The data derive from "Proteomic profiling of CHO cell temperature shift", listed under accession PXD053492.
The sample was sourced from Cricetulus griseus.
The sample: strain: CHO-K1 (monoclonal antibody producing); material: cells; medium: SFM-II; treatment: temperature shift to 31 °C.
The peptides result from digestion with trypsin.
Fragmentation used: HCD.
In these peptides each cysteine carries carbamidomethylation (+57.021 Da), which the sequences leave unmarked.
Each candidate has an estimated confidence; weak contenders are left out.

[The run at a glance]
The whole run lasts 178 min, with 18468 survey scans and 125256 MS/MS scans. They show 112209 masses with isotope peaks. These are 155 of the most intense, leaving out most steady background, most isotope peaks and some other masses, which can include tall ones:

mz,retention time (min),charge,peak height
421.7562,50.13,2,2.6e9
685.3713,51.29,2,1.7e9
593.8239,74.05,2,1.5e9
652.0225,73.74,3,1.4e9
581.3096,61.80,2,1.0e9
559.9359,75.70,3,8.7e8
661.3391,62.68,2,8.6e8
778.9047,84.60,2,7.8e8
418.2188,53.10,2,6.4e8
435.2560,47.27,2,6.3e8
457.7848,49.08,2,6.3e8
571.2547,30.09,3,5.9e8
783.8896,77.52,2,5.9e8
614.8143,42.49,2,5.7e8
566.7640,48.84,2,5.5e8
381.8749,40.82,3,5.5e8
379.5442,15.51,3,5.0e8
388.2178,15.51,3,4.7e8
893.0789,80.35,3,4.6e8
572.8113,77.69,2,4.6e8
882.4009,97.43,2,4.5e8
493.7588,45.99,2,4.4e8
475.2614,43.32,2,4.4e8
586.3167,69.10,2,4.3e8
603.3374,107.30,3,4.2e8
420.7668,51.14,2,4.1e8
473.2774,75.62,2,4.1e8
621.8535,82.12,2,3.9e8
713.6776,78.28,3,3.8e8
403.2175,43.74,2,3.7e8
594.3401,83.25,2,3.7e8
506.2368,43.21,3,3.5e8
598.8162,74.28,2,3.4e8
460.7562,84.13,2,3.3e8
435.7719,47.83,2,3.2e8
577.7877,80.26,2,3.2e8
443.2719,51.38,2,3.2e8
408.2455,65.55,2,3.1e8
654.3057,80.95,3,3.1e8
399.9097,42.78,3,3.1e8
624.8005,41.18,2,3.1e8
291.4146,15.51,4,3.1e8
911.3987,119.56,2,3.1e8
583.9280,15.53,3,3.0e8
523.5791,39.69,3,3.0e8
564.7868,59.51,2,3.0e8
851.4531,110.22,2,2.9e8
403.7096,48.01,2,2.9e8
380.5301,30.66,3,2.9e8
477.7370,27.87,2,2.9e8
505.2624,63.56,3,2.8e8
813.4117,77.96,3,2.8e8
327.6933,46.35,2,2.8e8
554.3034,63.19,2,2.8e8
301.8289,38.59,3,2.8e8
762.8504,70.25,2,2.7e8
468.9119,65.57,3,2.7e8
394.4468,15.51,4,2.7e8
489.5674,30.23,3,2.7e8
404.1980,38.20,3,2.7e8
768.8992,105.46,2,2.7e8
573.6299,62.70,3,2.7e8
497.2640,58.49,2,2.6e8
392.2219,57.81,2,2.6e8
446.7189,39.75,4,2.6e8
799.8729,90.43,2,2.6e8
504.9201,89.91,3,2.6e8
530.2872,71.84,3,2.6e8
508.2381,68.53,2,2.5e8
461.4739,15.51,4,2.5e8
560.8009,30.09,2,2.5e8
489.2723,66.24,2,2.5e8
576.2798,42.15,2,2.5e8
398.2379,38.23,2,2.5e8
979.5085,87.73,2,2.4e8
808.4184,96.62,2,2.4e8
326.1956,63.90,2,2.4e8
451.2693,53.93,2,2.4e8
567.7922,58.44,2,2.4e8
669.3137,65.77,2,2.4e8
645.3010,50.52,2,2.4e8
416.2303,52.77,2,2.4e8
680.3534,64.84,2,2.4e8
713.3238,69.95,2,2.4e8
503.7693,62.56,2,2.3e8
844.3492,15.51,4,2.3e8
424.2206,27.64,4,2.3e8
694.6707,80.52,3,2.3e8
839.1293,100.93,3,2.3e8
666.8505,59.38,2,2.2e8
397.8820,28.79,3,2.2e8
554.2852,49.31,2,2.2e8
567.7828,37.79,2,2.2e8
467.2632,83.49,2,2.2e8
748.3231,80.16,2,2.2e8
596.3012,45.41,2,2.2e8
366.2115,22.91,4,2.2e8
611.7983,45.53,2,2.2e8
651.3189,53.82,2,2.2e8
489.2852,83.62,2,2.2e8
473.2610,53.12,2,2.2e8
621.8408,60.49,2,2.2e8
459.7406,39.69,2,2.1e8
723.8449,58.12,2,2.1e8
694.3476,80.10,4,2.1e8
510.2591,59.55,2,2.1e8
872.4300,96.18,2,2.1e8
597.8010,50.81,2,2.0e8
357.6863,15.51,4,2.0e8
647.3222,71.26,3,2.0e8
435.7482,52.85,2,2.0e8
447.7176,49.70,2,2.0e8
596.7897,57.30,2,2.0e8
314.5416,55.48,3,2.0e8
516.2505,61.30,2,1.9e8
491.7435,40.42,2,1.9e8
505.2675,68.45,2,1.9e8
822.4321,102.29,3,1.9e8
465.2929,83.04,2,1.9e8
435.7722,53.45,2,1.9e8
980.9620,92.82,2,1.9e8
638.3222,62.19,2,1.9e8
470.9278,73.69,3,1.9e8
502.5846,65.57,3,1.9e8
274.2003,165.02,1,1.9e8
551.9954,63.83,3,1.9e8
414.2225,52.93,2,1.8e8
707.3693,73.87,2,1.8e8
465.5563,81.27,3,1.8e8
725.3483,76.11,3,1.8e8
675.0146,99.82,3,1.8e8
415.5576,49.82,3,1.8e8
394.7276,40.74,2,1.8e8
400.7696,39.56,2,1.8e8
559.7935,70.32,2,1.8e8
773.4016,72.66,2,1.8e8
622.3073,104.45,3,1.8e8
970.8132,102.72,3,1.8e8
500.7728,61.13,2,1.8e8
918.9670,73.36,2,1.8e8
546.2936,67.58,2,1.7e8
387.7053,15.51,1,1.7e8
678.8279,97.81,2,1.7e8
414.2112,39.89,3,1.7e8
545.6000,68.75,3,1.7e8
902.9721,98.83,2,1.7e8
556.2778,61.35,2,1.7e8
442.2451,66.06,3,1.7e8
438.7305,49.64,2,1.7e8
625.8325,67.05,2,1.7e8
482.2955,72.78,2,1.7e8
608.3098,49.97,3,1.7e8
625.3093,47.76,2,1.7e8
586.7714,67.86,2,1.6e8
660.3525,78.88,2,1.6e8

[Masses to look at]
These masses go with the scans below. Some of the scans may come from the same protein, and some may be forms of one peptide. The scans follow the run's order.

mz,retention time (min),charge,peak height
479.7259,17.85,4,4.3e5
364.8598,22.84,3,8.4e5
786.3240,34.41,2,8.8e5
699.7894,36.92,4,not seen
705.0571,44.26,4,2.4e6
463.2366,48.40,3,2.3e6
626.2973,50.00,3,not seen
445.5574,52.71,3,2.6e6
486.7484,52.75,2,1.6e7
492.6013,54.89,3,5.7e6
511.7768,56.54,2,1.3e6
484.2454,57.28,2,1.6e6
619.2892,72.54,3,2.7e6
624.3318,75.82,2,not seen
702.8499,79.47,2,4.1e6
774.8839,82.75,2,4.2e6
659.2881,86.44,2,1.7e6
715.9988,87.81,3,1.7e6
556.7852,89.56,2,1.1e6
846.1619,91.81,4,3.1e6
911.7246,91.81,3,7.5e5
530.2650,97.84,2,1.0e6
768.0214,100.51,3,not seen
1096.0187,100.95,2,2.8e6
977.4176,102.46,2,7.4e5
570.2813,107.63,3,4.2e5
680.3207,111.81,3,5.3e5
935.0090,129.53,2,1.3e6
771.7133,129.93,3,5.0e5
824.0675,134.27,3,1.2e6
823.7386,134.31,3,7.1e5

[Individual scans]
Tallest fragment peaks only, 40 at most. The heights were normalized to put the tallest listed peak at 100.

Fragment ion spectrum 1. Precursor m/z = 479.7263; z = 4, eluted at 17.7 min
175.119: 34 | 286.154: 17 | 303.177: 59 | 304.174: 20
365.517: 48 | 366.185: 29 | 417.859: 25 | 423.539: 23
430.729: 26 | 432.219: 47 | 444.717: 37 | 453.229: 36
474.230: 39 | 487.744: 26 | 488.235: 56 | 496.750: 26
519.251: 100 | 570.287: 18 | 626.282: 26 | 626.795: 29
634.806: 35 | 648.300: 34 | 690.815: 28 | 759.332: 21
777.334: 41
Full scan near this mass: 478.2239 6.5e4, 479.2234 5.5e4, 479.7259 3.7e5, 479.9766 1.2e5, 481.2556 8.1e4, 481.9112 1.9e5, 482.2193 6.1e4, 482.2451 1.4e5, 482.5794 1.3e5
Peak labels: 175.119: y1 +R; 303.177: y2 +Q; 432.219: y3 +E; 519.251: y4 +S; 648.300: y5 +E; 777.334: y6 +E; 453.229: b7^2; 496.750: b8^2 +S; 570.287: b9^2 +F; 634.806: b10^2 +E; 423.539: b10^3; 286.154: y2-17; 759.332: y6-18; 444.717: b7-17^2; 487.744: b8-18^2; 488.235: b8-17^2; 626.282: b10-17^2; 690.815: b11-17^2
Sequence: KRPQEEHSFEESEQR, 0.99
Source protein: Large ribosomal subunit protein mL40 (Mrpl40, G3HEN4)

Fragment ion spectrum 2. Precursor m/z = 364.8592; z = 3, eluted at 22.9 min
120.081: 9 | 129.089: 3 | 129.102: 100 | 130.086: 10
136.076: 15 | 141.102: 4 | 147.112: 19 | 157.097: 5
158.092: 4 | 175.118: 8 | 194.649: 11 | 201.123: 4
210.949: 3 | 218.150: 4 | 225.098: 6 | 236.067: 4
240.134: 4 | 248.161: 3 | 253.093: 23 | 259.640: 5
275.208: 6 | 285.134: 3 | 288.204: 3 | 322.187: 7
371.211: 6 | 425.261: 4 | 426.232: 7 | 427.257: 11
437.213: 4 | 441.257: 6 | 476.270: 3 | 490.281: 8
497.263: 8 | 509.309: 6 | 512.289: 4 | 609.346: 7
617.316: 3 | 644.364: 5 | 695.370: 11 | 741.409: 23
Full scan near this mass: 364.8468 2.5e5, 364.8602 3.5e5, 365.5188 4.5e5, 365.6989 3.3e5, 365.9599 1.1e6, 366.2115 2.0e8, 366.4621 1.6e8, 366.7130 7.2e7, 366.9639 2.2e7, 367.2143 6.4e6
Peak labels: 147.112: y1 +K; 248.161: y2 +T; 476.270: y4 +EV; 644.364: y6 +PA; 741.409: y7 +P; 371.211: y7^2; 497.263: y9^2 +DH; 617.316: b6; 129.102: y1-18; 130.086: y1-17
Sequence: VDHPPAEVTK, 0.99
Source protein: LIM domain and actin binding 1 (Lima1, G3HX69)

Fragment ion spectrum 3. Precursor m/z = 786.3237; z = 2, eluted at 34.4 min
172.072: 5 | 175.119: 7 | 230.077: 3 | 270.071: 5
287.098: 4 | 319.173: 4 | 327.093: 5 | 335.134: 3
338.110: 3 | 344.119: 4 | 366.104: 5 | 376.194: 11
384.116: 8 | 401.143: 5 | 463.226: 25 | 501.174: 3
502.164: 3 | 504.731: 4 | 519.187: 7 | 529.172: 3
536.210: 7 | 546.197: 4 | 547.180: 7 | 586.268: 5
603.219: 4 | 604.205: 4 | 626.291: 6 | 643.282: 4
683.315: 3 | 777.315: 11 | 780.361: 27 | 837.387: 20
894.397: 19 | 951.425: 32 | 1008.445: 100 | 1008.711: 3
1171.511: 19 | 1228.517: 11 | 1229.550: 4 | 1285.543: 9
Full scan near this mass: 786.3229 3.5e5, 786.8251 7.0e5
Peak labels: 175.119: y1 +R; 319.173: y3 +GS; 376.194: y4 +G; 463.226: y5 +S; 626.291: y6 +Y; 683.315: y7 +G; 780.361: y8 +P; 837.387: y9 +G; 894.397: y10 +G; 951.425: y11 +G; 1008.445: y12 +G; 504.731: y12^2; 1171.511: y13 +Y; 586.268: y13^2; 1228.517: y14 +G; 1285.543: y15 +G; 643.282: y15^2; 172.072: b2 +GN; 287.098: b3 +D; 344.119: b4 +G; 401.143: b5 +G; 270.071: b3-17; 327.093: b4-17; 384.116: b5-17; 546.197: b6-18; 547.180: b6-17; 603.219: b7-18; 604.205: b7-17; 777.315: parent-18^2; 230.077: int ND; 335.134: int GGYG
Sequence: GNDGGYGGGGPGYSGGSR, 0.99
Source protein: Heterogeneous nuclear ribonucleoprotein A1 (Hnrnpa1, A0A8C2M0H3)

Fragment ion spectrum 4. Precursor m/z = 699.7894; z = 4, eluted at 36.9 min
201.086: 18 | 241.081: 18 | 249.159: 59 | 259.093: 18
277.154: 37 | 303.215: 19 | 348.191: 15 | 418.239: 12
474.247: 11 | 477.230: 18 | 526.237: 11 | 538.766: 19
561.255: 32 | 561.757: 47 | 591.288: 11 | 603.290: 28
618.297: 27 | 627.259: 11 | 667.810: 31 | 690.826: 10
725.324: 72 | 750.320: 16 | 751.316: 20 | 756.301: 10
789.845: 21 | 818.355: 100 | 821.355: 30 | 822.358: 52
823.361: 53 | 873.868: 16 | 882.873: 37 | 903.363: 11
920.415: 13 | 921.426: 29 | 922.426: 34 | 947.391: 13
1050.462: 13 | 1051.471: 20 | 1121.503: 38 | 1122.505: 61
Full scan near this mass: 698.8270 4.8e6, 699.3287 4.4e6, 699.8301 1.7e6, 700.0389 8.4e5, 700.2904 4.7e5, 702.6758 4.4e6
Peak labels: 474.247: y8^2; 538.766: y9^2 +E; 603.290: y10^2 +E; 667.810: y11^2 +E; 725.324: y12^2 +D; 789.845: y13^2 +E; 818.355: y14^2 +G; 882.873: y15^2 +E; 947.391: y16^2 +E; 873.868: y15-18^2; 627.259: b5-18; 756.301: b6-18
Sequence: EKEEEEEEEGEDEEEGDRETTIR, 0.90
Source protein: Periodic tryptophan protein 2 homolog (Pwp2, A0A8C2QLU6)
Probable co-eluting peptide: YLAEVACGDDRK (2+), giving 277.154: b2; 303.215: y2; 348.191: b3; 418.239: y3; 477.230: b4; 750.320: y6; 821.355: y7

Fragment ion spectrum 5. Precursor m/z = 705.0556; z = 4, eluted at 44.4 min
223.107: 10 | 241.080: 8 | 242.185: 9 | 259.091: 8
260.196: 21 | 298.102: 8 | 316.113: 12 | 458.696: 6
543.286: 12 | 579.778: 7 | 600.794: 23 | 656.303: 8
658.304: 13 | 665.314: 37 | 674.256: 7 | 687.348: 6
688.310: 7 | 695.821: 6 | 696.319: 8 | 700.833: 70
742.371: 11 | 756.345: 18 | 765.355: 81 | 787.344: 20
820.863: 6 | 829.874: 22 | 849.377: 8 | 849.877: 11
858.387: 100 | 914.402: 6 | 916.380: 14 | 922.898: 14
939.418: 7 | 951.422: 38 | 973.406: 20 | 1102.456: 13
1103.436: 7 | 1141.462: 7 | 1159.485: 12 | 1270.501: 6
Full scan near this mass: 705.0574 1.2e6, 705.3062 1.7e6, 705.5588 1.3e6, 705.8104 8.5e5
Peak labels: 260.196: y2 +LK; 600.794: y10^2; 665.314: y11^2 +E; 700.833: y12^2 +A; 765.355: y13^2 +E; 829.874: y14^2 +E; 858.387: y15^2 +G; 922.898: y16^2 +E; 951.422: y17^2 +G; 242.185: b2 +IK; 658.304: b6; 787.344: b7 +E; 916.380: b8 +E; 458.696: b8^2; 973.406: b9 +G; 1102.456: b10 +E; 1159.485: b11 +G; 656.303: y11-18^2; 756.345: y13-18^2; 820.863: y14-18^2; 849.377: y15-18^2; 849.877: y15-17^2; 914.402: y16-17^2; 1141.462: b11-18; 1270.501: b12-18; 241.080: int EE-18; 259.091: int EE; 298.102: int EEG-18; 316.113: int EEG
Sequence: IKEDGDEEGEGEEAEDEEQRGPELK, 0.99
Source protein: Transcription elongation factor SPT6 (Supt6h, G3IGH6)

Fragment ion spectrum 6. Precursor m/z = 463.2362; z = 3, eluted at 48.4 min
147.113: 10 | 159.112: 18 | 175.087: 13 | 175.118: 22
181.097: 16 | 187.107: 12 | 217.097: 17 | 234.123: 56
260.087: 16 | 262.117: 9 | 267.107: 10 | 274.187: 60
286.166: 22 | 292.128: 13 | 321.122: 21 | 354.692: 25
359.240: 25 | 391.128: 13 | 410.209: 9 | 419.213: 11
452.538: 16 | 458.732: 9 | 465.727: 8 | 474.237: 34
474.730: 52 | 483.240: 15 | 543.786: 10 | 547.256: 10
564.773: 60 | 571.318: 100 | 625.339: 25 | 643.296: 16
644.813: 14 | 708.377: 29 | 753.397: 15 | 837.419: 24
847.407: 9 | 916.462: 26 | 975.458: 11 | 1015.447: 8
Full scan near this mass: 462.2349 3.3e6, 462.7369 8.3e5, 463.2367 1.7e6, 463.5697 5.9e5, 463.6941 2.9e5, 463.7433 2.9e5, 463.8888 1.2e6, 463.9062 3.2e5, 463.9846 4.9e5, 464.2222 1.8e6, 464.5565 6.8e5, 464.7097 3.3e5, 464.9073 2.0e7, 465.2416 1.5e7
Peak labels: 175.118: y1 +R; 274.187: y2 +V; 625.339: y5 +HVD; 753.397: y6 +Q; 916.462: y7 +Y; 458.732: y7^2; 543.786: y9^2 +GI; 644.813: y11^2 +SD; 187.107: b2 +VS; 159.112: a2; 260.087: int SDG
Sequence: VSDGIYQHVDVR, 0.99
Source protein: Transcription elongation factor SPT6 (Supt6h, G3IGH6)
Probable co-eluting peptide: NFYQEHPDLAR (3+), giving 262.117: b2; 359.240: y3; 571.318: y5; 708.377: y6; 837.419: y7

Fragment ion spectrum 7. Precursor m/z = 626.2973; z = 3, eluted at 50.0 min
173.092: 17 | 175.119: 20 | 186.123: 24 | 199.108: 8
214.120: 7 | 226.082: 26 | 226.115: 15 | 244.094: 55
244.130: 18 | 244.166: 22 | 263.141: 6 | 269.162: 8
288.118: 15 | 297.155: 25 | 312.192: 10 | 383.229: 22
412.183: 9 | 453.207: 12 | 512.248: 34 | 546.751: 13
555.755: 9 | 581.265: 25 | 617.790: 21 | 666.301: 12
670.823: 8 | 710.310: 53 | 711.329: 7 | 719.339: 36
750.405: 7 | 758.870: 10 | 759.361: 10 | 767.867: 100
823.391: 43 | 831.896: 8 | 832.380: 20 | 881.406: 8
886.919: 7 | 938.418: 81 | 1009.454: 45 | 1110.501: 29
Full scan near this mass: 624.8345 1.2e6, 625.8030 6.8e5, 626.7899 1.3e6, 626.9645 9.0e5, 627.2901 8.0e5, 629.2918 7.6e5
Peak labels: 670.823: y12^2; 719.339: y13^2 +P; 767.867: y14^2 +P; 512.248: y14^3; 244.094: b2 +EN; 186.123: y2-18; 581.265: y5-17; 758.870: y14-18^2; 759.361: y14-17^2; 226.082: b2-18
Sequence: ENVPPGPEVCISHQEGK, 0.90
Source protein: LIM domain and actin binding 1 (Lima1, G3HX69)
Probable co-eluting peptide: AATADLEQYDR (2+), giving 175.119: y1; 244.130: b3; 453.207: y3; 710.310: y5; 823.391: y6; 938.418: y7; 1009.454: y8; 1110.501: y9

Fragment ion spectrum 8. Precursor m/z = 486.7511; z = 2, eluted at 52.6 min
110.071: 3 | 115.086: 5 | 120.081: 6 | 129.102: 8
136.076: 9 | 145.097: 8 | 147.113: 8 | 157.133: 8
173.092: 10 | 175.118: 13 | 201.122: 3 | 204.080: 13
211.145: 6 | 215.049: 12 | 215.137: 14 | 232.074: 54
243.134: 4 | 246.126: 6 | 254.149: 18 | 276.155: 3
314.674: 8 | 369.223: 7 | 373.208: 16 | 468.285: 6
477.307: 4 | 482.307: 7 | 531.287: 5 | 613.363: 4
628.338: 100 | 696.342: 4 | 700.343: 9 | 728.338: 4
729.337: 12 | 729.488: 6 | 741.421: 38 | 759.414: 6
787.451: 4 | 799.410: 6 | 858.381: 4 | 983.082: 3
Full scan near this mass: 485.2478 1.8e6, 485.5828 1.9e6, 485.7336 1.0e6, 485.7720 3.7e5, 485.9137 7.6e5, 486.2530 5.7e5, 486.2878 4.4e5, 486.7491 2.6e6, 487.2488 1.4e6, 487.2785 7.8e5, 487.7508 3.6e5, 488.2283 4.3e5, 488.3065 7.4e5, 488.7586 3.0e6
Peak labels: no assignments
Sequence: unknown

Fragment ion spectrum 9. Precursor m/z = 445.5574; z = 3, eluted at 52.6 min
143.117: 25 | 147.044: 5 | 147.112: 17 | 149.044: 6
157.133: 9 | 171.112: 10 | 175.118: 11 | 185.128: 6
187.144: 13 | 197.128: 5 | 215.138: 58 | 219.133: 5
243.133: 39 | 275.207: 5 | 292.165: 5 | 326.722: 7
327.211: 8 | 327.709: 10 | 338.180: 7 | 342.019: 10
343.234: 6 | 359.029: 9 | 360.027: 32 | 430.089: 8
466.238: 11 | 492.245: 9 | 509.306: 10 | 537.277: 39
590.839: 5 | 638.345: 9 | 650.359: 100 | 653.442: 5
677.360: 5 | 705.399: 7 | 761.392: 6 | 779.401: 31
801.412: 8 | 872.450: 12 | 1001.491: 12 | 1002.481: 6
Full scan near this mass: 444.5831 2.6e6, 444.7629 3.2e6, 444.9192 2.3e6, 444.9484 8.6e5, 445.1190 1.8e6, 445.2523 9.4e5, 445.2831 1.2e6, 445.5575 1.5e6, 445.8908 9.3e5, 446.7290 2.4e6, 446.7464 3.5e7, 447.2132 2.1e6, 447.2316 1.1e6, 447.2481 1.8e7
Peak labels: 147.112: y1 +K; 275.207: y2 +K; 509.306: y4 +AY; 638.345: y5 +E; 801.412: y6 +Y; 872.450: y7 +A; 1001.491: y8 +E; 492.245: y8-18^2
Sequence: YGIEAYEAYKK, 0.90
Source protein: Ribosyldihydronicotinamide dehydrogenase [quinone] (Nqo2, G3IEG3)

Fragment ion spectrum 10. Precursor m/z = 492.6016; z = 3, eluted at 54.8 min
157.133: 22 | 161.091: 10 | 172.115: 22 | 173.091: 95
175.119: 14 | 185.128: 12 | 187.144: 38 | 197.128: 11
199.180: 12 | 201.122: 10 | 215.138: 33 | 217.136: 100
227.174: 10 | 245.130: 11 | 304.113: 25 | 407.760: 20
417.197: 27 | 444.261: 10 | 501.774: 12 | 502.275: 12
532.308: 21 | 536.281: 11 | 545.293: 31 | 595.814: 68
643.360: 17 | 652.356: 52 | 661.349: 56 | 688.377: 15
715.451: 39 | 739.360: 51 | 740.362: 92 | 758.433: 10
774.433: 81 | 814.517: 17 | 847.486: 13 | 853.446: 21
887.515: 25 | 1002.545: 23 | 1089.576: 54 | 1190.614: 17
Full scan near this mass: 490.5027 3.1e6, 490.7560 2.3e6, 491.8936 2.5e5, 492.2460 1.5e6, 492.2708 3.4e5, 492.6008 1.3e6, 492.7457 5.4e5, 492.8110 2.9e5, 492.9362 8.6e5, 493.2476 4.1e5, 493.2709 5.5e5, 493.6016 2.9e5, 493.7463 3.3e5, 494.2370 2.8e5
Peak labels: 532.308: y4; 661.349: y5 +E; 774.433: y6 +L; 887.515: y7 +I; 444.261: y7^2; 1002.545: y8 +D; 501.774: y8^2; 1089.576: y9 +S; 545.293: y9^2; 1190.614: y10 +T; 595.814: y10^2; 652.356: y11^2 +L; 173.091: b2 +TA; 536.281: y9-18^2; 157.133: int AL-28; 185.128: int AL; 187.144: int LT-28; 197.128: int LT-18; 199.180: int IL-28; 215.138: int LT; 227.174: int IL; 304.113: int TSD; 417.197: int LTSD; 502.275: y8^2 M+1
Sequence: TALTSDILEEQKK, 0.99
Source protein: Ribosyldihydronicotinamide dehydrogenase [quinone] (Nqo2, G3IEG3)

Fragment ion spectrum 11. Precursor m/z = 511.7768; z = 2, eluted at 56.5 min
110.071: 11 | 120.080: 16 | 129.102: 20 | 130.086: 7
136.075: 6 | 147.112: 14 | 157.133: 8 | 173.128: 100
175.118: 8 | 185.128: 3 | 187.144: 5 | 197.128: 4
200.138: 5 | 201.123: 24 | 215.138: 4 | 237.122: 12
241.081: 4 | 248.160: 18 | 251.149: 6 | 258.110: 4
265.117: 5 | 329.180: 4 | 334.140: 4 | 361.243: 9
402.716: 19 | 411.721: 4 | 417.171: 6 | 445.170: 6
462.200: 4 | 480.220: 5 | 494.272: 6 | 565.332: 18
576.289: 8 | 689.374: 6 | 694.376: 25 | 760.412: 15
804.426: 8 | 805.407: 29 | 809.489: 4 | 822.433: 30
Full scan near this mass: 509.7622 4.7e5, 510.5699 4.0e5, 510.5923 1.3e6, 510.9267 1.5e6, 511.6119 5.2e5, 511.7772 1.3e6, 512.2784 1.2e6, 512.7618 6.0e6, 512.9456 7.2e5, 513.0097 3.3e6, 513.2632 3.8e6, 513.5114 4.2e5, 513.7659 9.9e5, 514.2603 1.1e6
Peak labels: 147.112: y1 +K; 248.160: y2 +T; 361.243: y3 +I; 565.332: y5 +GF; 694.376: y6 +E; 822.433: y7 +Q; 411.721: y7^2; 201.123: b2 +SL; 329.180: b3 +Q; 129.102: y1-18; 130.086: y1-17; 804.426: y7-18; 805.407: y7-17; 402.716: y7-18^2; 173.128: a2; 187.144: int IT-28; 197.128: int IT-18; 215.138: int IT; 334.140: int EGF; 462.200: int QEGF; 120.080: imm. F
Sequence: SLQEGFITK, 0.99
Source protein: F-box protein 6 (A0A3L7IA03)

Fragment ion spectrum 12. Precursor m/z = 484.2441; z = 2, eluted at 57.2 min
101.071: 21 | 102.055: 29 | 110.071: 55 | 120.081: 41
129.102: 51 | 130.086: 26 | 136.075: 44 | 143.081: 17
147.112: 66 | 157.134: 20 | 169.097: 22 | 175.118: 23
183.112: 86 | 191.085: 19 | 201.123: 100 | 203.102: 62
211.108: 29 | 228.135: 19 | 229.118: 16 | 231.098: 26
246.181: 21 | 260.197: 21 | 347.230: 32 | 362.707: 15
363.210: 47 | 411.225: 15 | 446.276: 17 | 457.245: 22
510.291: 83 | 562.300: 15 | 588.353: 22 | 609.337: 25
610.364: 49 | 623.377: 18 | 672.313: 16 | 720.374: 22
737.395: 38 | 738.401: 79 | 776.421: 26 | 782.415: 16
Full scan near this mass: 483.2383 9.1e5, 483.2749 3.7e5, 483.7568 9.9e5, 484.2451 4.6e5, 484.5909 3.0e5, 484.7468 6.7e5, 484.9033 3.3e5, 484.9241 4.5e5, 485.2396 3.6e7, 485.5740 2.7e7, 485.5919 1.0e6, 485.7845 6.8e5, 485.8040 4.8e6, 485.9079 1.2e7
Peak labels: 147.112: y1 +K; 260.197: y2 +L; 446.276: y3 +W; 609.337: y4 +Y; 737.395: y5 +Q; 231.098: b2 +TE; 129.102: y1-18; 130.086: y1-17; 720.374: y5-17; 203.102: a2; 101.071: imm. Q; 102.055: imm. E; 136.075: imm. Y
Sequence: TEQYWLK, 0.99
Source protein: Kelch domain containing 4 (Klhdc4, G3GRV0)
Probable co-eluting peptide: EVDIYTVK (2+), giving 229.118: b2; 246.181: y2; 347.230: y3; 510.291: y4; 623.377: y5; 738.401: y6

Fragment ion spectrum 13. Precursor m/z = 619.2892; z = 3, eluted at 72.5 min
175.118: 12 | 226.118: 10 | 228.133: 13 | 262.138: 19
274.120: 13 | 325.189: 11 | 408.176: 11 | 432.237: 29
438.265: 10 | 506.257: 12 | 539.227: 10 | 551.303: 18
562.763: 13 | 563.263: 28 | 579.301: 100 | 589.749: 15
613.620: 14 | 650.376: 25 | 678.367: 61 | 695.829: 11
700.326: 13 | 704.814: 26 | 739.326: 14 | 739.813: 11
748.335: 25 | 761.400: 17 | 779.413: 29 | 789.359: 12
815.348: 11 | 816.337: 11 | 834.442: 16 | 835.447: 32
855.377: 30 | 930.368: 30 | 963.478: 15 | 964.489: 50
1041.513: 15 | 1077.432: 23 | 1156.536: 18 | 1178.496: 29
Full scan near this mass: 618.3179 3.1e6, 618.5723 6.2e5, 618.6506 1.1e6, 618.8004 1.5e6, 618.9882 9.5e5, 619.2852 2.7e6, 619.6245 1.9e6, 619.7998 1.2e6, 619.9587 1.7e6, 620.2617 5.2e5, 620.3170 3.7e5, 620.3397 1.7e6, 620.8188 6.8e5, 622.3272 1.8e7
Peak labels: 262.138: y2 +DK; 563.263: y5 +DSV; 700.326: y6 +H; 815.348: y7 +D; 408.176: y7^2; 930.368: y8 +D; 1077.432: y9 +F; 539.227: y9^2; 1178.496: y10 +T; 589.749: y10^2; 432.237: b4; 579.301: b5 +F; 678.367: b6 +V; 779.413: b7 +T; 1041.513: b9 +FD; 1156.536: b10 +D; 704.814: b12^2 +HD; 748.335: b13^2 +S; 855.377: b15^2 +VD; 761.400: b7-18; 739.326: b13-18^2; 739.813: b13-17^2; 789.359: b14-17^2; 551.303: a5; 650.376: a6; 613.620: parent-17^3
Sequence: RGFAFVTFDDHDSVDK, 0.99
Source protein: Heterogeneous nuclear ribonucleoprotein A1 (Hnrnpa1, A0A8C2M0H3)

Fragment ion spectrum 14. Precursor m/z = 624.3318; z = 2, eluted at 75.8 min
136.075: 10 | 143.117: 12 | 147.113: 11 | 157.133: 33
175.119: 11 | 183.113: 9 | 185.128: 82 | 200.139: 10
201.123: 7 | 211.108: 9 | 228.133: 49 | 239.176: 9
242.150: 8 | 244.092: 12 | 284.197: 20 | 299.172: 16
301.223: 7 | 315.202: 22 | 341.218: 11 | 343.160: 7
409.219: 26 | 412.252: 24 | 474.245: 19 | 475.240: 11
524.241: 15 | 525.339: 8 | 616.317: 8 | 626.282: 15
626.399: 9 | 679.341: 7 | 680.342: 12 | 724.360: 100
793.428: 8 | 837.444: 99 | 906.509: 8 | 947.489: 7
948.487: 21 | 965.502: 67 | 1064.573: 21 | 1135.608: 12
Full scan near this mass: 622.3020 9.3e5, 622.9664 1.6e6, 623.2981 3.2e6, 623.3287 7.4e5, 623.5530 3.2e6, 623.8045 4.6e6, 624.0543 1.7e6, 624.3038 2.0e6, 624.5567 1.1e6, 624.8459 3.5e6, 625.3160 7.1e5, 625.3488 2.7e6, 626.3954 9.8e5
Peak labels: 147.113: y1 +K; 679.341: y7; 244.092: b2 +EN; 343.160: b3 +V
Sequence: ENVLIAEGAGFK, 0.60; NEPLTFAWLR picked at isotope +1, 0.15
Different peptides fit this precursor.
Source protein: Medium-chain specific acyl-CoA dehydrogenase, mitochondrial (Acadm, A0A9J7F7Y3), if the peptide is right
Probable co-eluting peptide: IAVQIVTDAYR (2+), giving 175.119: y1; 185.128: b2; 284.197: b3; 409.219: y3; 525.339: b5; 724.360: y6; 837.444: y7; 965.502: y8; 1064.573: y9; 1135.608: y10

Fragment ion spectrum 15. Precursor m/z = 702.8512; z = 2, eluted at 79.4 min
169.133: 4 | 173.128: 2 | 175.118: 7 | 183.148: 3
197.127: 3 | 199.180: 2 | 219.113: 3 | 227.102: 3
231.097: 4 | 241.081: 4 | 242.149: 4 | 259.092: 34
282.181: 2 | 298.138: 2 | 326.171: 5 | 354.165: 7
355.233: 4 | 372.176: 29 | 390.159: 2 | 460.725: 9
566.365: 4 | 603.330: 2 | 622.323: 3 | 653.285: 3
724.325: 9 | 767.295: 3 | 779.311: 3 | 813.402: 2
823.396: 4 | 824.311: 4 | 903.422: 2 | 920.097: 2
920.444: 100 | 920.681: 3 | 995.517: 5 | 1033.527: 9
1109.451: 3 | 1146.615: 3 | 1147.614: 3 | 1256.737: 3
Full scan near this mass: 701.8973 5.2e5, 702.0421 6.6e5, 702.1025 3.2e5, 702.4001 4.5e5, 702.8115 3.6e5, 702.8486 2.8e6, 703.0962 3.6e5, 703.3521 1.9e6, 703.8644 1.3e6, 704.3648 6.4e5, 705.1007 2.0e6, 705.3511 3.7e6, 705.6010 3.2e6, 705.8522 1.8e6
Peak labels: 175.118: y1 +R; 653.285: y5; 724.325: y6 +A; 823.396: y7 +V; 920.444: y8 +P; 460.725: y8^2; 1033.527: y9 +I; 1146.615: y10 +I; 259.092: b2 +EE; 372.176: b3 +I; 903.422: y8-17; 241.081: b2-18; 354.165: b3-18; 231.097: a2; 169.133: int PV-28; 197.127: int PV; 242.149: int VAA; 1147.614: y10 M+1
Sequence: EEIIPVAAEYDR, 0.99
Source protein: Medium-chain specific acyl-CoA dehydrogenase, mitochondrial (Acadm, A0A9J7F7Y3)

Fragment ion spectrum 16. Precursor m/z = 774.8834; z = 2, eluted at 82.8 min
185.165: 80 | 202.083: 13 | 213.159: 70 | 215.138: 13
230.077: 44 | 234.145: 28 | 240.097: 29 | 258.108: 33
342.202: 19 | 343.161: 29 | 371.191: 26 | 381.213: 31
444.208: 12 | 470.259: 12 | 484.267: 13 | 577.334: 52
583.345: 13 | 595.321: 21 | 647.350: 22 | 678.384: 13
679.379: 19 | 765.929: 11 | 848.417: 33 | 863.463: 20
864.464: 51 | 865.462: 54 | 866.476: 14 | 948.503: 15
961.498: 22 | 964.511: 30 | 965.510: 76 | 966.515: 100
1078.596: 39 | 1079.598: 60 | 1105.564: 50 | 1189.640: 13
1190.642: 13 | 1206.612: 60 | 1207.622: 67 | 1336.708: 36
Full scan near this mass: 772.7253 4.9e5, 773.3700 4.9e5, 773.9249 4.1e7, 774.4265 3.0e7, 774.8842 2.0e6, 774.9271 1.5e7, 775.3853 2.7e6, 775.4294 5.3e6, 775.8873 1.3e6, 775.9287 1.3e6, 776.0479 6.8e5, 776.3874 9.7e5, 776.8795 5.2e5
Peak labels: 647.350: y5; 848.417: y7 +SN; 961.498: y8 +L; 1105.564: y10 +GS; 1206.612: y11 +T; 230.077: b2 +ND; 343.161: b3 +I; 444.208: b4 +T; 202.083: a2; 1207.622: y11 M+1
Sequence: NDITGSLSNPEVFR, 0.90
Source protein: Ribosyldihydronicotinamide dehydrogenase [quinone] (Nqo2, G3IEG3)
Probable co-eluting peptide: VLEQLTGQTPVFSK (2+), giving 213.159: b2; 234.145: y2; 342.202: b3; 381.213: y3; 470.259: b4; 577.334: y5; 583.345: b5; 678.384: y6; 863.463: y8; 964.511: y9

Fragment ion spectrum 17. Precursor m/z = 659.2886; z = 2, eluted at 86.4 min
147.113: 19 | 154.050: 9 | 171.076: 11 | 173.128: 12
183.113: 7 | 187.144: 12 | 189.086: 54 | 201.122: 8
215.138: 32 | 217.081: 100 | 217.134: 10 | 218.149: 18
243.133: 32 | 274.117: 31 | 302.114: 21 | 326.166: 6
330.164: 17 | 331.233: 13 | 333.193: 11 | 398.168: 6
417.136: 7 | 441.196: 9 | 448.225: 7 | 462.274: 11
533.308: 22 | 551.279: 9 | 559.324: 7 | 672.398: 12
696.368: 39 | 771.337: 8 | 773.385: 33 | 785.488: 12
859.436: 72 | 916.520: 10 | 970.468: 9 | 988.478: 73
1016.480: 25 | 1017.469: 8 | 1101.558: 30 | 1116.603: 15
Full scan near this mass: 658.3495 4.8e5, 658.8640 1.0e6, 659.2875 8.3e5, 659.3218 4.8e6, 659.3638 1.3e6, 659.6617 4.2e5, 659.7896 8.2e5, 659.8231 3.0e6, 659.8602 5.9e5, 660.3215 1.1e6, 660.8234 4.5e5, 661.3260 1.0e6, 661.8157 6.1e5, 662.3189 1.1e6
Peak labels: 147.113: y1 +K; 333.193: y2 +W; 448.225: y3 +D; 773.385: y6 +PVE; 1016.480: y8 +DQ; 302.114: b2 +DW; 417.136: b3 +D; 274.117: a2
Sequence: DWDQPVEDWK, 0.99
Source protein: F-box protein 6 (A0A3L7IA03)

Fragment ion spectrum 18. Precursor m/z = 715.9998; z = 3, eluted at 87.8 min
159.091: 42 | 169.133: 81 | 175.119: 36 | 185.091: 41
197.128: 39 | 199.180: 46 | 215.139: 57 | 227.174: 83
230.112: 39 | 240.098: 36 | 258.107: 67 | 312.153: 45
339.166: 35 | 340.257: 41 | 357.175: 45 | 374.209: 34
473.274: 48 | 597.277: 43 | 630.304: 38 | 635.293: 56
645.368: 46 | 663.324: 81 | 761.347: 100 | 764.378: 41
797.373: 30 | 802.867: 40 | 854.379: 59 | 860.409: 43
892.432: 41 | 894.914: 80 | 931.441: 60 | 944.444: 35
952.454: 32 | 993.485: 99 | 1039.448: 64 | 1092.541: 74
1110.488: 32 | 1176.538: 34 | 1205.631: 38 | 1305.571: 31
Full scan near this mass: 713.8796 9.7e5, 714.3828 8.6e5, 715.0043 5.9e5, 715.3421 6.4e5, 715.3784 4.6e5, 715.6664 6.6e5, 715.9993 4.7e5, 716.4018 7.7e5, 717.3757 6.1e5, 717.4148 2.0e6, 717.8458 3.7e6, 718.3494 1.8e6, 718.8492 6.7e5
Peak labels: 175.119: y1 +R; 1039.448: y8; 1110.488: y9 +A; 761.347: y12^2 +PWQ; 854.379: y14^2 +DA; 952.454: y16^2 +PV; 635.293: y16^3; 894.914: y15-18^2; 215.139: a2; 312.153: int PVD; 159.091: imm. W
Sequence: EIPVDAPWQAPHAEEWDR, 0.90
Source protein: Amine oxidase (LOC100760815, A0A9J7GLQ8)
Probable co-eluting peptide: QEVPSWLENMAFEHHYK (3+), giving 258.107: b2; 357.175: b3; 860.409: y6; 931.441: y7; 1305.571: y10

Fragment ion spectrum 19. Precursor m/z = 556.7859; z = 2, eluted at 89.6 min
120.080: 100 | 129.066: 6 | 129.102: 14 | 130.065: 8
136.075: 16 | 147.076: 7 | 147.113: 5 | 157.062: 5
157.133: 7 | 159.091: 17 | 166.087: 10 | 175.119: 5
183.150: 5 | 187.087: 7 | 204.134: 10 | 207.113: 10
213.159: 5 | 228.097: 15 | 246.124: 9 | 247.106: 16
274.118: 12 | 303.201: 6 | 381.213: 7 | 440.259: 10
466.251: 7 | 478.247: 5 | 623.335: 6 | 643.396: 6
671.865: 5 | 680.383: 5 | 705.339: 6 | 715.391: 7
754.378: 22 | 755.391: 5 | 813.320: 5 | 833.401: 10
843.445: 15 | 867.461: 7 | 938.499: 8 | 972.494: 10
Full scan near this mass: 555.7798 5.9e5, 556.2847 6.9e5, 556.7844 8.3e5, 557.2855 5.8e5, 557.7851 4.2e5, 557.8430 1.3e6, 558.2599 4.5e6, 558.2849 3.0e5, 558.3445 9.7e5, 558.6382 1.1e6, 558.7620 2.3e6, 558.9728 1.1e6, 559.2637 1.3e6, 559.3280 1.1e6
Peak labels: 147.113: y1 +K; 381.213: y3 +FS; 623.335: y5 +EI; 754.378: y6 +M; 867.461: y7 +I; 938.499: y8 +A; 129.102: y1-18; 157.062: b2-18; 228.097: b3-18; 147.076: a2; 120.080: imm. F
Sequence: SSAIMEIFSK, 0.99
Source protein: LIM domain and actin binding 1 (Lima1, G3HX69)

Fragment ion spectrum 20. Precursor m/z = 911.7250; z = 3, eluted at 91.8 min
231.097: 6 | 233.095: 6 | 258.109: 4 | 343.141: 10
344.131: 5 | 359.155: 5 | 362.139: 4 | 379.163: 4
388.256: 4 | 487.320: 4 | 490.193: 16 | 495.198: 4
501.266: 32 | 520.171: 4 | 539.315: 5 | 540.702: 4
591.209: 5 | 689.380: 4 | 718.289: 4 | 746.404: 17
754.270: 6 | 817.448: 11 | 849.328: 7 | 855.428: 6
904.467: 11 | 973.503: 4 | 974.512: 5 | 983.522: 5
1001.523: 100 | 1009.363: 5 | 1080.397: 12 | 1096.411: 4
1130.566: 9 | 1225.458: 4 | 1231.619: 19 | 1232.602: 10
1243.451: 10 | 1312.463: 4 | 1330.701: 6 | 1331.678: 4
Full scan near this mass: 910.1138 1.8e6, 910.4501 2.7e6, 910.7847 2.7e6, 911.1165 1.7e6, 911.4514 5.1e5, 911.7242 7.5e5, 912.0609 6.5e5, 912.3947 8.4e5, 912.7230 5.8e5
Peak labels: 388.256: y4; 487.320: y5 +V; 689.380: y7 +SD; 746.404: y8 +G; 817.448: y9 +A; 904.467: y10 +S; 1001.523: y11 +P; 501.266: y11^2; 1130.566: y12 +E; 1231.619: y13 +T; 1330.701: y14 +V; 233.095: b2 +MT; 362.139: b3 +E; 490.193: b4 +Q; 718.289: b6 +PM; 849.328: b7 +M; 1009.363: b8 +C; 1080.397: b9 +A; 1243.451: b10 +Y; 983.522: y11-18; 344.131: b3-18; 1225.458: b10-18; 231.097: int TE; 258.109: int EQ; 359.155: int TEQ; 520.171: int PMMC; 591.209: int PMMCA; 754.270: int PMMCAY
Sequence: MTEQPMMCAYCVTEPSAGSDVAGIK, 0.99
Source protein: Medium-chain specific acyl-CoA dehydrogenase, mitochondrial (Acadm, A0A9J7F7Y3)

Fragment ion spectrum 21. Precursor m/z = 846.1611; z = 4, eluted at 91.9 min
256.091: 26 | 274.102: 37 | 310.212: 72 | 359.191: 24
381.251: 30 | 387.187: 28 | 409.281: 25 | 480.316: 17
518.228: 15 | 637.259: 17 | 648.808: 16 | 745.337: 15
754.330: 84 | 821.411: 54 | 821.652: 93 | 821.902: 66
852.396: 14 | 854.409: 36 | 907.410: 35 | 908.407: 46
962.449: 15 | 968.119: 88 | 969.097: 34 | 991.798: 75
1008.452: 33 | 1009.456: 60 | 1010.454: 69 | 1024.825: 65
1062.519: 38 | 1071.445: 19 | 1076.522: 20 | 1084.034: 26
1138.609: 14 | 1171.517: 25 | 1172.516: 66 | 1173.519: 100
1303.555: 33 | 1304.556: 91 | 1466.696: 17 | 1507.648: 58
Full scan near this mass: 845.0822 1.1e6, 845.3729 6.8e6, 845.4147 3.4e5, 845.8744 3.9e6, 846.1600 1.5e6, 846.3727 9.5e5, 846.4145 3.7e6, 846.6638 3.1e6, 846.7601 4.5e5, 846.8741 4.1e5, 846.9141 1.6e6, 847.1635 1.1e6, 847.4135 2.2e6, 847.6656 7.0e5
Peak labels: 1071.445: y9; 1507.648: y13; 754.330: y13^2; 854.409: y22^3; 968.119: y25^3 +PED; 991.798: y26^3 +A; 1024.825: y27^3 +V; 1062.519: y28^3 +L; 310.212: b3 +VPL; 409.281: b4 +V; 480.316: b5 +A; 387.187: y3-18; 745.337: y13-18^2; 381.251: int PLVA
Sequence: VPLVAPEDLRDDVIENVPTTHTEEYSGEEK, 0.60
Source protein: Protein arginine N-methyltransferase 5 (Prmt5, A0A8C2M5Z9), if the peptide is right
Probable co-eluting peptide: GTDIMYTGTIDCWR (2+), giving 274.102: b3; 518.228: b5; 907.410: y7; 1008.452: y8; 1171.517: y9

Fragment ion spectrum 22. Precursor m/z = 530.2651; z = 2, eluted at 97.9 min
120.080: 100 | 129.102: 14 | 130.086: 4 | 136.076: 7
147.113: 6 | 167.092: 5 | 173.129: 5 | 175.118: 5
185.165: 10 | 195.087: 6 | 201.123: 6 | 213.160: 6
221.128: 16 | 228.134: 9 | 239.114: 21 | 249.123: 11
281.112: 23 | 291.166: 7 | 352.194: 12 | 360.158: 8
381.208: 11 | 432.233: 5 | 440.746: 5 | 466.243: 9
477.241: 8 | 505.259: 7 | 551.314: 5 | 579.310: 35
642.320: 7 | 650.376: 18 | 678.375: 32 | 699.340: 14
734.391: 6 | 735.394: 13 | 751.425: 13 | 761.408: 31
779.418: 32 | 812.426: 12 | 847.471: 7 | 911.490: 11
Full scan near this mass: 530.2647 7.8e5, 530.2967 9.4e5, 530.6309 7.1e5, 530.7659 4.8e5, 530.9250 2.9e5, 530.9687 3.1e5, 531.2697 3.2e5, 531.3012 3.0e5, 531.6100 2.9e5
Relative to scan 13, this peptide measures about 796.33 Da lighter. Shared peaks include scan 13's b4, b5, b6 and b7.
Peak labels: 281.112: y2 +FD; 699.340: y6; 432.233: b4; 579.310: b5 +F; 678.375: b6 +V; 779.418: b7 +T; 761.408: b7-18; 381.208: b7-18^2; 650.376: a6; 751.425: a7; 173.129: int VT-28; 201.123: int VT; 221.128: int TF-28; 249.123: int TF; 120.080: imm. F
Sequence: RGFAFVTFD, 0.98
Source protein: Heterogeneous nuclear ribonucleoprotein A1 (Hnrnpa1, A0A8C2M0H3)

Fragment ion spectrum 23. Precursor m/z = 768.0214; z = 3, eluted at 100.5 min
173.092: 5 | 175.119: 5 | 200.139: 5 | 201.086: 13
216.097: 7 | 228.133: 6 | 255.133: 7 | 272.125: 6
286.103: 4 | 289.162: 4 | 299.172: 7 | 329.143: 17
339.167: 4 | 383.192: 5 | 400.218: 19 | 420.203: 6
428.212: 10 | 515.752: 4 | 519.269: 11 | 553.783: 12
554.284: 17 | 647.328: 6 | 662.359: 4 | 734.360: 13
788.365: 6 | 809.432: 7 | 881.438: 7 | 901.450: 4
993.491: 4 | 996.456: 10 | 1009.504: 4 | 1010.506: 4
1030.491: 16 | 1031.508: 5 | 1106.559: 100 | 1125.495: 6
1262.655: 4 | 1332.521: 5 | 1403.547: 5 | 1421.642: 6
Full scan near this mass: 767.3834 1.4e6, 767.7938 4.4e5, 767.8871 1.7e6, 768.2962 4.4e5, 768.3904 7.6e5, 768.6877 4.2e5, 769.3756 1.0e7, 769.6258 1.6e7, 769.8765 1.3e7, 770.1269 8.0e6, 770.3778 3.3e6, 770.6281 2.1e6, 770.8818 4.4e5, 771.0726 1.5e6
Peak labels: 175.119: y1 +R; 289.162: y2 +N; 420.203: y3 +M; 647.328: y5 +QV; 734.360: y6 +S; 881.438: y7 +F; 996.456: y8 +D; 1125.495: y9 +E; 519.269: b5; 788.365: b8 +PGD; 901.450: b9 +L; 1030.491: b10 +E; 515.752: b10^2; 1421.642: b13 +FED; 383.192: int PGDL
Sequence: SGFARPGDLEFEDFSQVMNR, 0.99
Source protein: Cdc42-interacting protein 4 (I79_008229, G3HCL8)
Probable co-eluting peptide: AEAGVPAEFSIWTR (2+), giving 201.086: b2; 272.125: b3; 329.143: b4; 428.212: b5; 662.359: y5; 809.432: y6; 1009.504: y8; 1106.559: y9; 1262.655: y11

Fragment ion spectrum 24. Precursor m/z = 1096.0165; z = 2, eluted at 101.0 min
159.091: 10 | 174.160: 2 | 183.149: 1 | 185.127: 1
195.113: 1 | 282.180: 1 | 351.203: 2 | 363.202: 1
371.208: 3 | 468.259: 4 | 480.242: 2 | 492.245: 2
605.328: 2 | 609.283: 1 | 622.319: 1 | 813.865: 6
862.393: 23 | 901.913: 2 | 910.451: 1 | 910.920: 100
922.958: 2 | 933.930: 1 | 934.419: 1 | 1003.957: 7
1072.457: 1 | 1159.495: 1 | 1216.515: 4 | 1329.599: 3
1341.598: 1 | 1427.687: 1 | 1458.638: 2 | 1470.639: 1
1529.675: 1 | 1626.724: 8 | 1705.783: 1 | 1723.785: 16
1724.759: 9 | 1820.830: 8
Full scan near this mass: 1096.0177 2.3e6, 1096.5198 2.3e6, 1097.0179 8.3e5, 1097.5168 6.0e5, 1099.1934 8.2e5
Peak labels: 351.203: y3 +GFK; 480.242: y4 +E; 609.283: y5 +E; 1072.457: y10; 1159.495: y11 +S; 1216.515: y12 +G; 1329.599: y13 +L; 1458.638: y14 +E; 1529.675: y15 +A; 1626.724: y16 +P; 813.865: y16^2; 1723.785: y17 +P; 862.393: y17^2; 1820.830: y18 +P; 910.920: y18^2; 1003.957: y19^2 +W; 185.127: b2 +IA; 371.208: b3 +W; 468.259: b4 +P; 1705.783: y17-18; 901.913: y18-18^2; 195.113: int PP; 363.202: int PPPA; 492.245: int PPPAE; 605.328: int PPPAEL; 159.091: imm. W
Sequence: IAWPPPAELGSSGSTMEEGFK, 0.99
Source protein: LIM domain and actin binding 1 (Lima1, G3HX69)

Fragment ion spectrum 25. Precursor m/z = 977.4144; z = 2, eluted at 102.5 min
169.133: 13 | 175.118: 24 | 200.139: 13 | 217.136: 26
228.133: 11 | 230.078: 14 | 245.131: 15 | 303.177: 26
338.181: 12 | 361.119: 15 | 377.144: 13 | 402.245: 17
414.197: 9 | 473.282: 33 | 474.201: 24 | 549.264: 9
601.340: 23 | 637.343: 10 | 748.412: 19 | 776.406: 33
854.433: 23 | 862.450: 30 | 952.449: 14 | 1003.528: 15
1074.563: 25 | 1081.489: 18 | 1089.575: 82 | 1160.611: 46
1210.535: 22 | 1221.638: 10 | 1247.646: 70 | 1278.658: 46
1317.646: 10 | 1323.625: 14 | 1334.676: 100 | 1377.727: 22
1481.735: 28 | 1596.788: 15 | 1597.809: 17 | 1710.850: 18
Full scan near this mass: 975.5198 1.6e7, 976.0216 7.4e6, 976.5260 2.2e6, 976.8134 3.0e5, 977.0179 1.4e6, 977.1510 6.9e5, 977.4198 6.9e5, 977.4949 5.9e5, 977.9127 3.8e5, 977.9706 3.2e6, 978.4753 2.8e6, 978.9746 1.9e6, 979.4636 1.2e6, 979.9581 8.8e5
Peak labels: 175.118: y1 +R; 338.181: y2 +Y; 637.343: y4 +WI; 952.449: y7 +EAD; 1081.489: y8 +E; 1210.535: y9 +E; 1323.625: y10 +L
Sequence: AAEDDELEEEADWIYR, 0.90
Source protein: Transcription elongation factor SPT6 (Supt6h, G3IGH6)
Probable co-eluting peptide: LMNDFSSALNNFQAVQR (2+), giving 245.131: b2; 303.177: y2; 402.245: y3; 473.282: y4; 474.201: b4; 601.340: y5; 748.412: y6; 862.450: y7; 1089.575: y9; 1160.611: y10; 1247.646: y11; 1334.676: y12; 1481.735: y13

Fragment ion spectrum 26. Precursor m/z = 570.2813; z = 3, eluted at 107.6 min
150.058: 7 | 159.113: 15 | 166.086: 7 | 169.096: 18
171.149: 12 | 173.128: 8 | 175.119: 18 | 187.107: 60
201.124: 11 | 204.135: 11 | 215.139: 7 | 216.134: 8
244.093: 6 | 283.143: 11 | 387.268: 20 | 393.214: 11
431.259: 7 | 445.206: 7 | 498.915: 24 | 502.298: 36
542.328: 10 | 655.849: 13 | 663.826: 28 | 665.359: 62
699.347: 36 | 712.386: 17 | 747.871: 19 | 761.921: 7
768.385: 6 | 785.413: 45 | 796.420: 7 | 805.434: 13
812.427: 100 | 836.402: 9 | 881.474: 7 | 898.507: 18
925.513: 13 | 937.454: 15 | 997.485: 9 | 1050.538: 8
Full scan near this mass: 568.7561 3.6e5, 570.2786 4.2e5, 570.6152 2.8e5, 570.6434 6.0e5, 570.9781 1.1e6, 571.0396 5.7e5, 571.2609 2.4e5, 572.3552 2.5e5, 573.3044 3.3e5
Peak labels: 175.119: y1 +R; 699.347: y5; 836.402: y6 +H; 937.454: y7 +T; 1050.538: y8 +I; 663.826: y10^2 +FE; 747.871: y12^2 +PA; 498.915: y12^3; 187.107: a2; 445.206: int PAFE
Sequence: DVPAFEITHTFFER, 0.99
Source protein: Amine oxidase (LOC100760815, A0A9J7GLQ8)

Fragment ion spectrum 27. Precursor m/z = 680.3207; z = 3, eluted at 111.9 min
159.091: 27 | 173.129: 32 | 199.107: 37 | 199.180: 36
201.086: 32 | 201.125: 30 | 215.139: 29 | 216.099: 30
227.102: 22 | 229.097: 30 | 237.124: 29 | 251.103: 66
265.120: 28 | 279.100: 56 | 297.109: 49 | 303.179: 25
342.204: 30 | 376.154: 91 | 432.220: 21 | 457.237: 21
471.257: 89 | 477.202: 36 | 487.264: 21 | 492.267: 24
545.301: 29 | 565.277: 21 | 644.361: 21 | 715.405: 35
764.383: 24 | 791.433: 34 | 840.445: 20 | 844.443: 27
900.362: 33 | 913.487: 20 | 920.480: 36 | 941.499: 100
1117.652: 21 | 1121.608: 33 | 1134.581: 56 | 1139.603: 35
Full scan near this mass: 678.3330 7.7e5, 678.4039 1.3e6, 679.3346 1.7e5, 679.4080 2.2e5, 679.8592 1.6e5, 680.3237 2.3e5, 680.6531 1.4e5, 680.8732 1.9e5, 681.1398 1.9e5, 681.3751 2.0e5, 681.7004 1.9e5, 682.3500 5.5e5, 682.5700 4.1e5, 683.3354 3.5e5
Peak labels: 303.179: y3 +GAR; 432.220: y4 +E; 545.301: y5 +L; 644.361: y6 +V; 715.405: y7 +A; 844.443: y8 +E; 941.499: y9 +P; 471.257: y9^2; 1139.603: y11 +PT; 279.100: b2 +DY; 900.362: b7; 1121.608: y11-18; 251.103: a2; 342.204: int VLE
Sequence: DYVCSQFPTPEAVLEGAR, 0.99
Source protein: Transcription elongation factor SPT6 (Supt6h, G3IGH6)

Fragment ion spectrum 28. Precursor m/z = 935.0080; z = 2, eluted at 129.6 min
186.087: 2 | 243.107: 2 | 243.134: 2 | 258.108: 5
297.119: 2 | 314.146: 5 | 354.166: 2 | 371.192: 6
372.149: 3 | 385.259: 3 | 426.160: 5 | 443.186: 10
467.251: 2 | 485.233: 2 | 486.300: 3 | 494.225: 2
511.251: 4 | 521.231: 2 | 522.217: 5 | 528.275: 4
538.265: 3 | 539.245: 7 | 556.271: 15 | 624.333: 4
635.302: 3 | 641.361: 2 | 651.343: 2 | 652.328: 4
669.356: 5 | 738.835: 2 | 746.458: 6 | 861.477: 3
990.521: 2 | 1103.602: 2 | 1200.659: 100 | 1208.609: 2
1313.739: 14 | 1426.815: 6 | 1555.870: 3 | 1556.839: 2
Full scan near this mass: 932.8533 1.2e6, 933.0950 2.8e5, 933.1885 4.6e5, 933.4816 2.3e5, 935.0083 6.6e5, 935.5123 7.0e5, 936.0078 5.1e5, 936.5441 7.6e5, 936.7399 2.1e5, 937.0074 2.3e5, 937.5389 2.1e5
Peak labels: 385.259: y3 +PLR; 486.300: y4 +T; 746.458: y6 +FI; 861.477: y7 +D; 990.521: y8 +E; 1103.602: y9 +I; 1200.659: y10 +P; 1313.739: y11 +I; 1426.815: y12 +L; 1555.870: y13 +E; 186.087: b2 +AN; 314.146: b3 +Q; 443.186: b4 +E; 556.271: b5 +L; 669.356: b6 +I; 297.119: b3-17; 426.160: b4-17; 538.265: b5-18; 539.245: b5-17; 651.343: b6-18; 652.328: b6-17; 528.275: a5; 641.361: a6; 243.107: int NQ; 243.134: int EL; 258.108: int QE; 371.192: int QEL; 372.149: int NQE; 485.233: int NQEL
Sequence: ANQELIPIEDFITPLR, 0.99
Source protein: Large ribosomal subunit protein mL40 (Mrpl40, G3HEN4)

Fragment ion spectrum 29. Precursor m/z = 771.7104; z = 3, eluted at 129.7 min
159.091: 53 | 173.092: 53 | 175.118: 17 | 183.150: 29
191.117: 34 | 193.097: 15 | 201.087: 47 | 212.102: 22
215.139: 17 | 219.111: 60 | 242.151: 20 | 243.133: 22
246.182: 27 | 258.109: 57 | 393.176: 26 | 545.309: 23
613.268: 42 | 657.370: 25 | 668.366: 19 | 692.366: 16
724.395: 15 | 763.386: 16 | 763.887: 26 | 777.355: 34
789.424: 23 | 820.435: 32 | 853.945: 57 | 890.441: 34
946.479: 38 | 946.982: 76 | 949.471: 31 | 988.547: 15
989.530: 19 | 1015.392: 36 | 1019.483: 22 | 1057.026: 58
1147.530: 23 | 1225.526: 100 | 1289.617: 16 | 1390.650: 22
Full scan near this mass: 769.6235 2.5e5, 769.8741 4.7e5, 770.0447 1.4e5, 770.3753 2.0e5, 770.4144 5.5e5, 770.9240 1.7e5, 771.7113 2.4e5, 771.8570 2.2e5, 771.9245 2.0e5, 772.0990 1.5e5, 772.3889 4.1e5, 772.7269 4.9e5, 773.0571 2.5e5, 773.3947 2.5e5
Peak labels: no assignments
Sequence: unidentified

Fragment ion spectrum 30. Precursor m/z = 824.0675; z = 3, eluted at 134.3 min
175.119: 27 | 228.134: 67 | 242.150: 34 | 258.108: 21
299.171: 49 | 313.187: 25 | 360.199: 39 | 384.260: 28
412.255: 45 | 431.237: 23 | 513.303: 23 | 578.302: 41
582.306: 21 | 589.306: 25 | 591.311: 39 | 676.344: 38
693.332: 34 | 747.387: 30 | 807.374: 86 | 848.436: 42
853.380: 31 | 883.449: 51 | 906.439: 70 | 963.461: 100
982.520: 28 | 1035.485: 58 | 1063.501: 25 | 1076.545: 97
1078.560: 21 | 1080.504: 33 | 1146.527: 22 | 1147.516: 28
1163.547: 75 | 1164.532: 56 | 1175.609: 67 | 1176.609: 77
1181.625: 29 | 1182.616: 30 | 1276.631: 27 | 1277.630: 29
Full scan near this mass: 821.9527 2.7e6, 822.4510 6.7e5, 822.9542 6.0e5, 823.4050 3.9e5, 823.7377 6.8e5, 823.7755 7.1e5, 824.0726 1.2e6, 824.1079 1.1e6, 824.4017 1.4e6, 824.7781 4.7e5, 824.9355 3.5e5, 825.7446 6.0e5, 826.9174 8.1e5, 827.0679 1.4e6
Peak labels: 175.119: y1 +R; 360.199: y3 +GQ; 431.237: y4 +A; 578.302: y5 +F; 693.332: y6 +D; 807.374: y7 +N; 906.439: y8 +V; 1035.485: y9 +E; 1163.547: y10 +Q; 1276.631: y11 +L; 853.380: b7; 1080.504: b9 +VQ; 1146.527: y10-17; 1063.501: b9-17; 1277.630: y11 M+1
Sequence: FSQQQSFVQLLQEVNDFAGQR picked at isotope +1, 0.40; FSQQQSFVQ[Deamidated]LLQEVNDFAGQR, 0.20; FSQQQSFVQLLQ[Deamidated]EVNDFAGQR, 0.20
Source protein: Cdc42-interacting protein 4 (I79_008229, G3HCL8), if the peptide is right

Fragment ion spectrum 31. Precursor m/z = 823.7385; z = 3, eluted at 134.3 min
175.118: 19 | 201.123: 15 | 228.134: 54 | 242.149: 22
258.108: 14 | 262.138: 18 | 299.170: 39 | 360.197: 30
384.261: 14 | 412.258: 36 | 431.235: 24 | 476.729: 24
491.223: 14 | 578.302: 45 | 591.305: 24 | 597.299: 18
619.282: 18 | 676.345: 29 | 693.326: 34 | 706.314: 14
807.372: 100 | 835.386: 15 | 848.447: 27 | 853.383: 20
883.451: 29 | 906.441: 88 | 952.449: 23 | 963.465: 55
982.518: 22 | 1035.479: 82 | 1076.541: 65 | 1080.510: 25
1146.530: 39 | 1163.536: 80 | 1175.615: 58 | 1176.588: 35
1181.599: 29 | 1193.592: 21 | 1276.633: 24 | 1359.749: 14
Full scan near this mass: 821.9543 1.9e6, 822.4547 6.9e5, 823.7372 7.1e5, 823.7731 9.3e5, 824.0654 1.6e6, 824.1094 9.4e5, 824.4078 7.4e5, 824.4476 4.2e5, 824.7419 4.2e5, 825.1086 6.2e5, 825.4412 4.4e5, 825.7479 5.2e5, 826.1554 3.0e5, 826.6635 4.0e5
Peak labels: 175.118: y1 +R; 360.197: y3 +GQ; 431.235: y4 +A; 578.302: y5 +F; 693.326: y6 +D; 807.372: y7 +N; 906.441: y8 +V; 1035.479: y9 +E; 1163.536: y10 +Q; 1276.633: y11 +L; 491.223: b4; 619.282: b5 +Q; 706.314: b6 +S; 853.383: b7 +F; 952.449: b8 +V; 1080.510: b9 +Q; 1193.592: b10 +L; 242.149: int QL; 258.108: int QE
Sequence: FSQQQSFVQLLQEVNDFAGQR, 0.99
Source protein: Cdc42-interacting protein 4 (I79_008229, G3HCL8)
Probable co-eluting peptide: GVAALTSDPAVQAIVLDTASDVLDK (3+), giving 228.134: b3; 262.138: y2; 299.170: b4; 676.345: y6; 883.451: b10; 963.465: y9; 982.518: b11; 1076.541: y10; 1175.615: y11

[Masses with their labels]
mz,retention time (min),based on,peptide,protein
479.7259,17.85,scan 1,KRPQEEHSFEESEQR,Mrpl40
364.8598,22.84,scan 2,VDHPPAEVTK,Lima1
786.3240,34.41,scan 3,GNDGGYGGGGPGYSGGSR,Hnrnpa1
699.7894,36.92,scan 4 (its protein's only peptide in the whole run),EKEEEEEEEGEDEEEGDRETTIR,Pwp2 (rests on one peptide)
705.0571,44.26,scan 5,IKEDGDEEGEGEEAEDEEQRGPELK,Supt6h
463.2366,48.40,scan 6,VSDGIYQHVDVR,Supt6h
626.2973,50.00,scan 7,ENVPPGPEVCISHQEGK,Lima1
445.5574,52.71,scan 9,YGIEAYEAYKK,Nqo2
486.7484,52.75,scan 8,not assigned,-
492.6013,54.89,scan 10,TALTSDILEEQKK,Nqo2
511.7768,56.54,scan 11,SLQEGFITK,F-box protein 6 (A0A3L7IA03)
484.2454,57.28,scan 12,TEQYWLK,Klhdc4
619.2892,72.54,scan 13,RGFAFVTFDDHDSVDK,Hnrnpa1
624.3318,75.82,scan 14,ENVLIAEGAGFK (uncertain),"Acadm, if the peptide is right"
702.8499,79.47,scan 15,EEIIPVAAEYDR,Acadm
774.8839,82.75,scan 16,NDITGSLSNPEVFR,Nqo2
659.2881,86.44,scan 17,DWDQPVEDWK,F-box protein 6 (A0A3L7IA03)
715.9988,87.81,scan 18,EIPVDAPWQAPHAEEWDR,Amine oxidase (A0A9J7GLQ8)
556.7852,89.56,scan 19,SSAIMEIFSK,Lima1
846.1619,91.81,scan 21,VPLVAPEDLRDDVIENVPTTHTEEYSGEEK (uncertain),"Prmt5, if the peptide is right"
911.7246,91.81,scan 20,MTEQPMMCAYCVTEPSAGSDVAGIK,Acadm
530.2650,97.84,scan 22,RGFAFVTFD,Hnrnpa1
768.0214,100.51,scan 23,SGFARPGDLEFEDFSQVMNR,Cdc42-interacting protein 4 (G3HCL8)
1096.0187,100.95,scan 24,IAWPPPAELGSSGSTMEEGFK,Lima1
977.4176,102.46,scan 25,AAEDDELEEEADWIYR,Supt6h
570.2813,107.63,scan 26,DVPAFEITHTFFER,Amine oxidase (A0A9J7GLQ8)
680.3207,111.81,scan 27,DYVCSQFPTPEAVLEGAR,Supt6h
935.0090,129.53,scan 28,ANQELIPIEDFITPLR,Mrpl40
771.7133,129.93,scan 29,not assigned,-
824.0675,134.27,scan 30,FSQQQSFVQLLQEVNDFAGQR picked at isotope +1 (only a guess),"Cdc42-interacting protein 4 (G3HCL8), if the peptide is right"
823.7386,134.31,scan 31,FSQQQSFVQLLQEVNDFAGQR,Cdc42-interacting protein 4 (G3HCL8)

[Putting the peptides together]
- Scans 1 and 28: 2 peptides of Large ribosomal subunit protein mL40 (Mrpl40, G3HEN4). These scans cover residues 78-93 and 100-114 of its 206 residues.
- Scans 2, 7, 19 and 24: 4 peptides of LIM domain and actin binding 1 (Lima1, G3HX69). These scans cover residues 31-40, 101-110, 307-323 and 530-550 of its 759 residues.
- Scans 3, 13 and 22: 3 peptides of Heterogeneous nuclear ribonucleoprotein A1 (Hnrnpa1, A0A8C2M0H3). These scans cover residues 146-161 and 248-265 of its 373 residues.
- Scans 5, 6, 25 and 27: 4 peptides of Transcription elongation factor SPT6 (Supt6h, G3IGH6). These scans cover residues 306-321, 491-515, 571-588 and 1372-1383 of its 1725 residues.
- Scans 9, 10 and 16: 3 peptides of Ribosyldihydronicotinamide dehydrogenase [quinone] (Nqo2, G3IEG3). These scans cover residues 54-91 of its 231 residues.
- Scans 11 and 17: 2 peptides of F-box protein 6 (A0A3L7IA03). These scans cover residues 49-67 of its 285 residues.
- Scans 15 and 20: 2 peptides of Medium-chain specific acyl-CoA dehydrogenase, mitochondrial (Acadm, A0A9J7F7Y3). These scans cover residues 61-72 and 152-176 of its 424 residues. Scan 14 may belong here too.
- Scans 18 and 26: 2 peptides of Amine oxidase (LOC100760815, A0A9J7GLQ8). These scans cover residues 513-530 and 856-869 of its 903 residues.
- Scans 23 and 31: 2 peptides of Cdc42-interacting protein 4 (I79_008229, G3HCL8). These scans cover residues 67-87 and 274-293 of its 610 residues. Scan 30 may belong here too.